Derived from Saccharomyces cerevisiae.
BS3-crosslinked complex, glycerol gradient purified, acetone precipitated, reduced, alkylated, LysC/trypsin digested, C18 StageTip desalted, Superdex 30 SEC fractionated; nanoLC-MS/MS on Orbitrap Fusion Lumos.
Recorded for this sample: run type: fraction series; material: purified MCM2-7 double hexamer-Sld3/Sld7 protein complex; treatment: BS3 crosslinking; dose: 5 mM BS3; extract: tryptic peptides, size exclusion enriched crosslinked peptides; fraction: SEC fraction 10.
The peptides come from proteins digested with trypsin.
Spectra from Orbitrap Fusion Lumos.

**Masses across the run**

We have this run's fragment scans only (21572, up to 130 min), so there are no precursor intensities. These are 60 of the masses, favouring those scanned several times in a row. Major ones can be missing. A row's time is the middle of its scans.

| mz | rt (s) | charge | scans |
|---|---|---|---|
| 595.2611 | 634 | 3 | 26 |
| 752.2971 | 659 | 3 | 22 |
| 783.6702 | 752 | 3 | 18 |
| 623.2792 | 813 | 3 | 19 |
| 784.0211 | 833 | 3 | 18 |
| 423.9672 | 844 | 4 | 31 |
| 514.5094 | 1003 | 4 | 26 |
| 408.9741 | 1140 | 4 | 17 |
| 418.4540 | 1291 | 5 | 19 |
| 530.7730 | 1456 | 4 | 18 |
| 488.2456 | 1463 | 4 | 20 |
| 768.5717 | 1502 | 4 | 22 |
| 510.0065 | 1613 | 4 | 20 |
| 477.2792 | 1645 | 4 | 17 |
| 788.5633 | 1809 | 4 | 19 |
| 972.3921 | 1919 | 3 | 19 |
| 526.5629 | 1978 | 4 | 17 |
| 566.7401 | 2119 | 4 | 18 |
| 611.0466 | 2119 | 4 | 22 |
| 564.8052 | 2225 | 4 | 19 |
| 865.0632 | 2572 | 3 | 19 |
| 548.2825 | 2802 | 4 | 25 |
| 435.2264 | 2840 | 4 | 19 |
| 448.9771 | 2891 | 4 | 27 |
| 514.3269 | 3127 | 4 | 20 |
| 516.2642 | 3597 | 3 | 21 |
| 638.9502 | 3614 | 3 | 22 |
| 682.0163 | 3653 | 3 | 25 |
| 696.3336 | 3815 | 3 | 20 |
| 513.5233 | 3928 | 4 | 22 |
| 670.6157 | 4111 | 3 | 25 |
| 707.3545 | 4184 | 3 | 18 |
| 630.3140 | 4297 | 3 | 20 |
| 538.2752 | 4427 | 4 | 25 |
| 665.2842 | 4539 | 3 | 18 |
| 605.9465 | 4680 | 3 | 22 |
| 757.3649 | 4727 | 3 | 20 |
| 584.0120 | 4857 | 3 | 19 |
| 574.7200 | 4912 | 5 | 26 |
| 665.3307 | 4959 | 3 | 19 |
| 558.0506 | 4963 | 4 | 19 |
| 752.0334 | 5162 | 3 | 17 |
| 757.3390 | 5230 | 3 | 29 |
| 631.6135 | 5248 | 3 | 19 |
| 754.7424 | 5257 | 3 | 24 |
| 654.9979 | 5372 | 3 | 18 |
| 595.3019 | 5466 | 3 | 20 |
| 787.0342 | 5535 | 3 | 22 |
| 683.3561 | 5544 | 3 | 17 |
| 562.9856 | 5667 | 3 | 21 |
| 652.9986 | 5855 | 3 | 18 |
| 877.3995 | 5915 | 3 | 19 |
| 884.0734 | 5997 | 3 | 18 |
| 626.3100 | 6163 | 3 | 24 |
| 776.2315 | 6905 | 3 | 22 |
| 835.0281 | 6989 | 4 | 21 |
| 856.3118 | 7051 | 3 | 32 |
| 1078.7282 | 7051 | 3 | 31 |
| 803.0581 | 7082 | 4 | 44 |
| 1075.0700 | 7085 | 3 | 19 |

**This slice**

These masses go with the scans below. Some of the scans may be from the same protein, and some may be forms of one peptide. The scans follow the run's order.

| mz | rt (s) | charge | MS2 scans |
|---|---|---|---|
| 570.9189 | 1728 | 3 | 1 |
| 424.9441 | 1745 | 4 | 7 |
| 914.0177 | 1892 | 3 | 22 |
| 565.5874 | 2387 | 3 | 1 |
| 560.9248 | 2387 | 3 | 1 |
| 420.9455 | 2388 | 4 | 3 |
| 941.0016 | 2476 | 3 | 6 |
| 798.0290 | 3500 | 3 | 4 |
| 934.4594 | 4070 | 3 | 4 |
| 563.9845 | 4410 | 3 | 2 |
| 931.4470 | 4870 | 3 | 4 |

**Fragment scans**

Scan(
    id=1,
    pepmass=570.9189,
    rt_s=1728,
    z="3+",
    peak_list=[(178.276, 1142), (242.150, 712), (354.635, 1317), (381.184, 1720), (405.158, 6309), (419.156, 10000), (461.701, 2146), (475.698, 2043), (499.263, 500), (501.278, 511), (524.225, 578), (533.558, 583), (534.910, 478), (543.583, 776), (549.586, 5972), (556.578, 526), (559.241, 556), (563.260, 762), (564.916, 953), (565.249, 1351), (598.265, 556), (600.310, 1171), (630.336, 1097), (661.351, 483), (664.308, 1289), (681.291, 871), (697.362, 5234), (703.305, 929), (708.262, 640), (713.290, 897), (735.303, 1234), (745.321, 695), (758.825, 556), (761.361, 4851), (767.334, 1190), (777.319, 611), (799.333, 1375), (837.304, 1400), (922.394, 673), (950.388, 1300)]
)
Leading candidate: IQENANEIPTGSM[+15.9949]PR with a calcium ion in place of two protons (+37.947 Da); the site is not settled [0.85] or something else [0.15]
Peak assignments:
549.586 precursor-CH4SO+++
697.362 y7-CH4SO
761.361 y7
381.184 y7++
837.304 b7
799.333 y14++
565.249 precursor-NH3+++
950.388 b8
664.308 y6
735.303 y13++
767.334 y14-CH4SO++
600.310 y6-CH4SO
564.916 precursor-H2O+++
703.305 y13-CH4SO++
563.260 y5
242.150 b2
922.394 a8
708.262 b6
499.263 y5-CH4SO

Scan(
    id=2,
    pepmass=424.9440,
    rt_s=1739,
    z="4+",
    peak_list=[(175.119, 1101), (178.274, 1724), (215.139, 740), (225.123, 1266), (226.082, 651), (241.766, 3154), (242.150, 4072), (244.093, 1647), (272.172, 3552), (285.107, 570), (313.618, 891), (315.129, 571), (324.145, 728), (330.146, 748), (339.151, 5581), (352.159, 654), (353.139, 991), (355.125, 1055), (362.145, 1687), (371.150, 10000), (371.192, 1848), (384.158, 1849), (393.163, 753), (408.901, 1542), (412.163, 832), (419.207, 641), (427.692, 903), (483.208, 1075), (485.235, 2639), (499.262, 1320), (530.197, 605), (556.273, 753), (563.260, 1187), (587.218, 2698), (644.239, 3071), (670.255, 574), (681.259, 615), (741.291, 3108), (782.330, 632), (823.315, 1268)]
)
Relative to scan 1, the neutral mass is about 13.99 Da lighter. Shared peaks include that scan's b2 and y5. Shifted by that mass: that scan's b7 to 823.315.
Leading candidate: IQENANEIPTGSM[+15.9949]PR and an aluminium ion in place of three protons (+23.958 Da), position not fixed by the fragments [0.90]
Peak assignments:
242.150 b2
272.172 y2
485.235 b4
371.192 b3
499.262 y5-CH4SO
823.315 b7
225.123 b2-NH3
563.260 y5
175.119 y1
556.273 b5
324.145 y6-NH3++
419.207 y3
315.129 internal ENA

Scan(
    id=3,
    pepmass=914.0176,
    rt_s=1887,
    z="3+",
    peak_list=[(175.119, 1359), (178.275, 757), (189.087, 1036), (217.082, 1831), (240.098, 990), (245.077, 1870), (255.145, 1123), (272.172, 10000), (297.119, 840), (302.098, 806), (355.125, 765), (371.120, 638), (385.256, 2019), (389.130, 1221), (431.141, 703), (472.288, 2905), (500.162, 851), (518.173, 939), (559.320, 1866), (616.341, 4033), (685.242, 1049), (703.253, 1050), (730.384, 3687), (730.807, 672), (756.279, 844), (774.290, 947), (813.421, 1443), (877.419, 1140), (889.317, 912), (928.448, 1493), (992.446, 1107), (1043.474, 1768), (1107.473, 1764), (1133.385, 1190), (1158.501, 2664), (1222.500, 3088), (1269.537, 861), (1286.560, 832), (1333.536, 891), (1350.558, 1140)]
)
Leading candidate: SEGDEGQADEDEQQDDDM[+15.9949]NGSSLPR [0.99]
Peak assignments:
272.172 y2
616.341 y6
730.384 y7
1222.500 y11
472.288 y4
1158.501 y11-CH4SO
385.256 y3
245.077 internal DE
559.320 y5
217.082 b2
1043.474 y10-CH4SO
1107.473 y10
928.448 y9-CH4SO
813.421 y8-CH4SO
175.119 y1
389.130 b4
1133.385 b11
1350.558 y12
877.419 y8
255.145 y2-NH3
992.446 y9
703.253 b7
685.242 b7-H2O
189.087 a2
774.290 b8
518.173 b5
889.317 b9
1333.536 y12-NH3
500.162 b5-H2O
756.279 b8-H2O
1286.560 y12-CH4SO
302.098 internal EGD
431.141 internal EGDE
730.807 y13-H2O++
371.120 b4-H2O

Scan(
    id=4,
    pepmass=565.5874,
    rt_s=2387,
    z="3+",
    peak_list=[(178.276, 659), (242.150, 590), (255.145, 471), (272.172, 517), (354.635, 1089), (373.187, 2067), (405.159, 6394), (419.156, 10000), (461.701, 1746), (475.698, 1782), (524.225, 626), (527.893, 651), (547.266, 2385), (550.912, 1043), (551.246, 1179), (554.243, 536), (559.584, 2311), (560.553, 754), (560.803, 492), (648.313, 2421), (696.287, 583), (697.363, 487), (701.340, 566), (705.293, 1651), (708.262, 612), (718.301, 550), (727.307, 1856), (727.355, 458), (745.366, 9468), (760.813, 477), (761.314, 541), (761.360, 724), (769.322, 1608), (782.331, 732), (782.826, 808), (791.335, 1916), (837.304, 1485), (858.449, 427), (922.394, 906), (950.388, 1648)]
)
Against scan 1, this peptide measures about 15.99 Da lighter. The peaks in common include scan 1's b2, b6, b7 and b8. Moved by the same mass, divided by the ion's charge: scan 1's y5 to 547.266, y6 to 648.313, y7 to 745.366, y7++ to 373.187, y13++ to 727.307.
Leading candidate: IQENANEIPTGSMPR with a calcium ion in place of two protons (+37.947 Da); the site is not settled [0.90]
Peak assignments:
745.366 y7
648.313 y6
547.266 y5
559.584 precursor-H2O+++
373.187 y7++
791.335 y14++
727.307 y13++
950.388 b8
837.304 b7
922.394 a8
782.826 y14-NH3++
782.331 y14-H2O++
527.893 y14+++
708.262 b6
242.150 b2
718.301 y13-H2O++
272.172 y2
255.145 y2-NH3
727.355 y7-H2O
858.449 y8

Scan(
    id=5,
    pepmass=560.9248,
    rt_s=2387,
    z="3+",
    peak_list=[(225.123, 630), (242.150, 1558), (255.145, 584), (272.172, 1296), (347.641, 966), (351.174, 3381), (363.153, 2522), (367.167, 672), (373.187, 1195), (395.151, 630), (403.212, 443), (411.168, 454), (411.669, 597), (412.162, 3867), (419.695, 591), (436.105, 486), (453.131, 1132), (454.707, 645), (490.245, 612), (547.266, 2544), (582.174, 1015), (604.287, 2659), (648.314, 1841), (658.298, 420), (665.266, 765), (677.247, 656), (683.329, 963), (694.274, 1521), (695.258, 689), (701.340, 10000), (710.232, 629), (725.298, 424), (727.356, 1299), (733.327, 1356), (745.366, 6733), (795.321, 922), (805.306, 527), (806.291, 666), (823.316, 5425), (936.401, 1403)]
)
Compared with scan 2, the neutral mass is about 15.99 Da lighter. Recurring here: scan 2's b2, b7 and y2. Moved by the same mass: scan 2's y3 to 403.212, y5 to 547.266.
Leading candidate: IQENANEIPTGSMPR with an aluminium ion in place of three protons (+23.958 Da) (unlocalised) [0.90]
Peak assignments:
745.366 y7
823.316 b7
547.266 y5
648.314 y6
242.150 b2
694.274 b6
936.401 b8
727.356 y7-H2O
272.172 y2
373.187 y7++
453.131 internal E[+23.9581]NAN
795.321 a7
806.291 b7-NH3
677.247 b6-NH3
225.123 b2-NH3
395.151 b3
490.245 y4
255.145 y2-NH3
805.306 b7-H2O
403.212 y3

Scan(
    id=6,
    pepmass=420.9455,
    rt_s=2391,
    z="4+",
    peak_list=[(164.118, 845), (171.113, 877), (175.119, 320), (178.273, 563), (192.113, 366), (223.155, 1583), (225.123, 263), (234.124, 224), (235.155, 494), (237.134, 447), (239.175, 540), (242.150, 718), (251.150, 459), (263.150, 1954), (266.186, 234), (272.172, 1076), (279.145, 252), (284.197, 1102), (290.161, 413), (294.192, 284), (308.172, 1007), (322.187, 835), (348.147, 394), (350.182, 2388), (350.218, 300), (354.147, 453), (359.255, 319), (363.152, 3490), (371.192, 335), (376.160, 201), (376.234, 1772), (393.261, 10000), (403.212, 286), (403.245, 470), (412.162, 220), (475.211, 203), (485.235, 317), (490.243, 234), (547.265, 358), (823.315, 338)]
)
Leading candidate: IQENANEIPTGSMPR + an aluminium ion in place of three protons (+23.958 Da) (site open) [0.40] or something else [0.60]
Peak assignments:
272.172 y2
242.150 b2
547.265 y5
823.315 b7
371.192 b3
175.119 y1
485.235 b4
403.212 y3
225.123 b2-NH3
490.243 y4

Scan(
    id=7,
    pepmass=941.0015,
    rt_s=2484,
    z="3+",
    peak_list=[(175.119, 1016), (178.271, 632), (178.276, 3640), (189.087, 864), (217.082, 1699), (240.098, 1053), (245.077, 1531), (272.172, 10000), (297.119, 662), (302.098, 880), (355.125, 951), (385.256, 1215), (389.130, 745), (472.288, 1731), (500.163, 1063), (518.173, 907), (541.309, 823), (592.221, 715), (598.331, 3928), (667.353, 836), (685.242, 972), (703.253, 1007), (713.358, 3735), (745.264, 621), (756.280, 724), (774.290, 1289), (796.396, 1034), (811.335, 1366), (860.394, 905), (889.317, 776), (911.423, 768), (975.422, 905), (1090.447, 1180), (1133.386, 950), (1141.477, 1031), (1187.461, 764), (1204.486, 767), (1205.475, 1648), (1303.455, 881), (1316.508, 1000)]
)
Compared with scan 3, this peptide measures about 80.95 Da heavier. Recurring here: scan 3's b7, b8, b9, b11, y1, y2, y3 and y4. Shifted by that mass: scan 3's y7 to 811.335, y11 to 1303.455.
Leading candidate: SEGDEGQADEDEQQDDDM[+15.9949]N[+0.9840]GS[+79.9663]SLPR [0.90]
Peak assignments:
272.172 y2
598.331 y6-H3PO4
713.358 y7-H3PO4
472.288 y4
217.082 b2
1205.475 y11-H3PO4
245.077 internal DE
811.335 y7
774.290 b8
385.256 y3
1090.447 y10-H3PO4
500.163 b5-H2O
175.119 y1
703.253 b7
685.242 b7-H2O
1133.386 b11
518.173 b5
860.394 y8-H3PO4
975.422 y9-H3PO4
1303.455 y11
302.098 internal EGD
189.087 a2
541.309 y5-H3PO4
889.317 b9
389.130 b4
756.280 b8-H2O

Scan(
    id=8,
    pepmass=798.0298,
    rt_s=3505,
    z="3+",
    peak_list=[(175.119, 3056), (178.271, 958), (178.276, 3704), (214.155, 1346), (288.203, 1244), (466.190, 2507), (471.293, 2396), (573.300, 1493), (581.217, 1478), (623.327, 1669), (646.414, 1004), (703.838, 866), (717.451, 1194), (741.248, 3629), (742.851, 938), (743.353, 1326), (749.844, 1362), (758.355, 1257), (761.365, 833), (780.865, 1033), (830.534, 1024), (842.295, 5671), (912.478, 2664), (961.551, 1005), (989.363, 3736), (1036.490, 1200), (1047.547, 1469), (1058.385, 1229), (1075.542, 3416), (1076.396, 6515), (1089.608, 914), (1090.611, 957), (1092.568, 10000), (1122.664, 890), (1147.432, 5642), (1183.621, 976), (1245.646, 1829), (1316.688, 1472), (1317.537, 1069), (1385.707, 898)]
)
Leading candidate: TSEVRPELYK[+42.0106]ASFTC[+57.0215]DMC[+57.0215]R [0.90]
Peak assignments:
1076.396 y8
842.295 y6
1147.432 y9
989.363 y7
741.248 y5
1075.542 b9
175.119 y1
912.478 b8
466.190 y3
1245.646 b10
623.327 b10++
573.300 b5
581.217 y4
1316.688 b11
1047.547 a9
1058.385 y8-H2O
1317.537 y10
1385.707 b12-H2O

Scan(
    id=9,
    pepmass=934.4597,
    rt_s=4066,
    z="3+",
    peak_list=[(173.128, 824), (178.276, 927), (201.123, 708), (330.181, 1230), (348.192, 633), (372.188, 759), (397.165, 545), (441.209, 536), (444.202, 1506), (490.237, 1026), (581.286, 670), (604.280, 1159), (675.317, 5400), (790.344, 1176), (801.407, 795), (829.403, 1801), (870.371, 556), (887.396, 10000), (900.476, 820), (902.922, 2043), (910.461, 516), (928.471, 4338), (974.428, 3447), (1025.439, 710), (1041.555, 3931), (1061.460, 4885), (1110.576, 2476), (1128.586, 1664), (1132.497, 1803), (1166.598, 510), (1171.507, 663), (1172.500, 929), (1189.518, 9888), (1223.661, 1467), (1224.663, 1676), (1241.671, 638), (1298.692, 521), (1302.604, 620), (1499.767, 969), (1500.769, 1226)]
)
Leading candidate: ISFLAC[+57.0215]HVISIGSNIGASSPDANSNNR [0.99]
Peak assignments:
887.396 y8
1189.518 y12
675.317 y6
1061.460 y10
928.471 b8
1041.555 b9
974.428 y9
1110.576 b10-H2O
1132.497 y11
829.403 b7
1224.663 b11-H2O 13C
1128.586 b10
444.202 y8++
1223.661 b11-H2O
330.181 b3-H2O
1500.769 b14 13C
790.344 y7
604.280 y5
490.237 y4
1499.767 b14
1172.500 y12-NH3
173.128 a2
900.476 a8
801.407 a7
372.188 internal IGSN
201.123 b2
1171.507 y12-H2O
1241.671 b11
348.192 b3
1302.604 y13
870.371 y8-NH3
397.165 internal C[+57.0215]HV
1298.692 b12
910.461 b8-H2O

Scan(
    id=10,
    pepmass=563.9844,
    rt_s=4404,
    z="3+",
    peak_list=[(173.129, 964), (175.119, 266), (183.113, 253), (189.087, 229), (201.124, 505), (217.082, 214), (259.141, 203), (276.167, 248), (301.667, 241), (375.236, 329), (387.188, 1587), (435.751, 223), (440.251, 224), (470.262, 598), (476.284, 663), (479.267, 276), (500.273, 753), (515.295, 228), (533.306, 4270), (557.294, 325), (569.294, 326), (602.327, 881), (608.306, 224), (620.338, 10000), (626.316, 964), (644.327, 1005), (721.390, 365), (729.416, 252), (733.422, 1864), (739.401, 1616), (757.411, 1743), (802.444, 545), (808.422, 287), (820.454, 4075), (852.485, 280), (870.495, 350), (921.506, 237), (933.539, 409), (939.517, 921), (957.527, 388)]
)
Leading candidate: SEK[+42.0106]IGSLLSISGTVTR [0.90]
Peak assignments:
620.338 y6
533.306 y5
820.454 y8
733.422 y7
757.411 b7
739.401 b7-H2O
387.188 b3
644.327 b6
173.129 internal SL-CO
626.316 b6-H2O
939.517 b9-H2O
602.327 y6-H2O
500.273 b4
476.284 y4
470.262 b9-H2O++
802.444 y8-H2O
201.124 internal SL
933.539 y9
957.527 b9
870.495 b8
375.236 y3
557.294 b5
852.485 b8-H2O
479.267 b9++
175.119 y1
183.113 internal SL-H2O
729.416 a7
276.167 y2
301.667 y6-H2O++
189.087 a2
515.295 y5-H2O
435.751 b8++
217.082 b2
259.141 y2-NH3

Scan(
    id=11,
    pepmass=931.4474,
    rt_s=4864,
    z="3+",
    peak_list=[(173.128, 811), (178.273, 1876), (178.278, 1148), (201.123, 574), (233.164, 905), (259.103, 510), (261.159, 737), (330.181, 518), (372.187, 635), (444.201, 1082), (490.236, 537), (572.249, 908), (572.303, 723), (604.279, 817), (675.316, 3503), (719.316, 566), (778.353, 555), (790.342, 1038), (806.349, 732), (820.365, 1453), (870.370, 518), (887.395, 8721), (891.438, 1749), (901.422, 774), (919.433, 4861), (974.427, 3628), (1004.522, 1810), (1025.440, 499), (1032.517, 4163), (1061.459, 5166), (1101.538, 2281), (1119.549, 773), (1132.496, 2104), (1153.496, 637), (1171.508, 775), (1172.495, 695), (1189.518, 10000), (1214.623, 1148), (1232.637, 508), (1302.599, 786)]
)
Against scan 9, this peptide measures about 9.04 Da lighter. The peaks in common include scan 9's y7, y8, y8++, y9, y10, y11, y12 and y13. Shifted by that mass: scan 9's b7 to 820.365, b8 to 919.433, b9 to 1032.517, b10 to 1119.549, b11 to 1232.637.
Leading candidate: ISFLAC[+47.9847]HVISIGSNIGASSPDANSNNR [0.85] or something else [0.15]
Peak assignments:
1189.518 y12
887.395 y8
1061.459 y10
919.433 b8
1032.517 b9
974.427 y9
675.316 y6
1101.538 b10-H2O
1132.496 y11
1004.522 a9
891.438 a8
820.365 b7
1214.623 b11-H2O
444.201 y8++
790.342 y7
233.164 internal FL-CO
604.279 y5
173.128 a2
1302.599 y13
1171.508 y12-H2O
901.422 b8-H2O
1119.549 b10
261.159 internal FL
1172.495 y12-NH3
372.187 internal IGSN
201.123 b2
490.236 y4
330.181 b3-H2O
870.370 y8-NH3
259.103 internal GSN
1232.637 b11

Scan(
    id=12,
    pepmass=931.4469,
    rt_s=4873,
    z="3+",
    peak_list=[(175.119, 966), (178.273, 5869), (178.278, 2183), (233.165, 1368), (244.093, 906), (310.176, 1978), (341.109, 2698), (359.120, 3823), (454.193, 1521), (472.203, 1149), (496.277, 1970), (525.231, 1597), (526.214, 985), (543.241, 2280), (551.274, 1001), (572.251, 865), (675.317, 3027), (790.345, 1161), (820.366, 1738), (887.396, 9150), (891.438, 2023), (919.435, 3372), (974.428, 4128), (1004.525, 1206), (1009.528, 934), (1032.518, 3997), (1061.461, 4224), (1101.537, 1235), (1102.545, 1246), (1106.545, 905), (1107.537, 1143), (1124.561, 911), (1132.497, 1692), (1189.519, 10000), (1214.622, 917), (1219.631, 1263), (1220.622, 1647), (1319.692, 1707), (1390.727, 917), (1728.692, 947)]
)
Leading candidate: ISFLAC[+47.9847]HVISIGSNIGASSPDANSNNR [0.35] or something else [0.65]
Peak assignments:
1189.519 y12
887.396 y8
1061.461 y10
974.428 y9
1032.518 b9
919.435 b8
675.317 y6
891.438 a8
820.366 b7
1132.497 y11
1102.545 b10-H2O 13C
1101.537 b10-H2O
1004.525 a9
790.345 y7
551.274 b10-H2O++
175.119 y1
1214.622 b11-H2O

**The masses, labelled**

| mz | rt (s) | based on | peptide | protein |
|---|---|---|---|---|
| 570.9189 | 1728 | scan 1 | IQENANEIPTGSM[+15.9949]PR with a calcium ion in place of two protons (+37.947 Da); the site is not settled | MCM6 |
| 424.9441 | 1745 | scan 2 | IQENANEIPTGSM[+15.9949]PR with an aluminium ion in place of three protons (+23.958 Da) (unlocalised) | MCM6 |
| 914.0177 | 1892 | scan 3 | SEGDEGQADEDEQQDDDM[+15.9949]NGSSLPR | MCM6 |
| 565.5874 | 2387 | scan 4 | IQENANEIPTGSMPR plus a calcium ion in place of two protons (+37.947 Da), site not determined | MCM6 |
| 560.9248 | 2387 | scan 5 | IQENANEIPTGSMPR with an aluminium ion in place of three protons (+23.958 Da); the site is not settled | MCM6 |
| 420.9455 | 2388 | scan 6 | IQENANEIPTGSMPR and an aluminium ion in place of three protons (+23.958 Da), position not fixed by the fragments (only a guess) | MCM6, if the peptide is right |
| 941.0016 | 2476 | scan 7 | SEGDEGQADEDEQQDDDM[+15.9949]N[+0.9840]GS[+79.9663]SLPR | MCM6 |
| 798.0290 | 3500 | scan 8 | TSEVRPELYK[+42.0106]ASFTC[+57.0215]DMC[+57.0215]R | MCM6 |
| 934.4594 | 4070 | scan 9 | ISFLAC[+57.0215]HVISIGSNIGASSPDANSNNR | MCM6 |
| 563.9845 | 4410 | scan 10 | SEK[+42.0106]IGSLLSISGTVTR | MCM6 |
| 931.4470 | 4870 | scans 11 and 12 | ISFLAC[+47.9847]HVISIGSNIGASSPDANSNNR | MCM6 |

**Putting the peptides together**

- Scans 1, 2, 3, 4, 5, 7, 8, 9, 10 and 11: 5 peptides of DNA replication licensing factor MCM6 (MCM6, P53091). These scans cover residues 206-230, 281-315, 361-375 and 452-478 of its 1017 residues. Scans 6 and 12 may belong here too.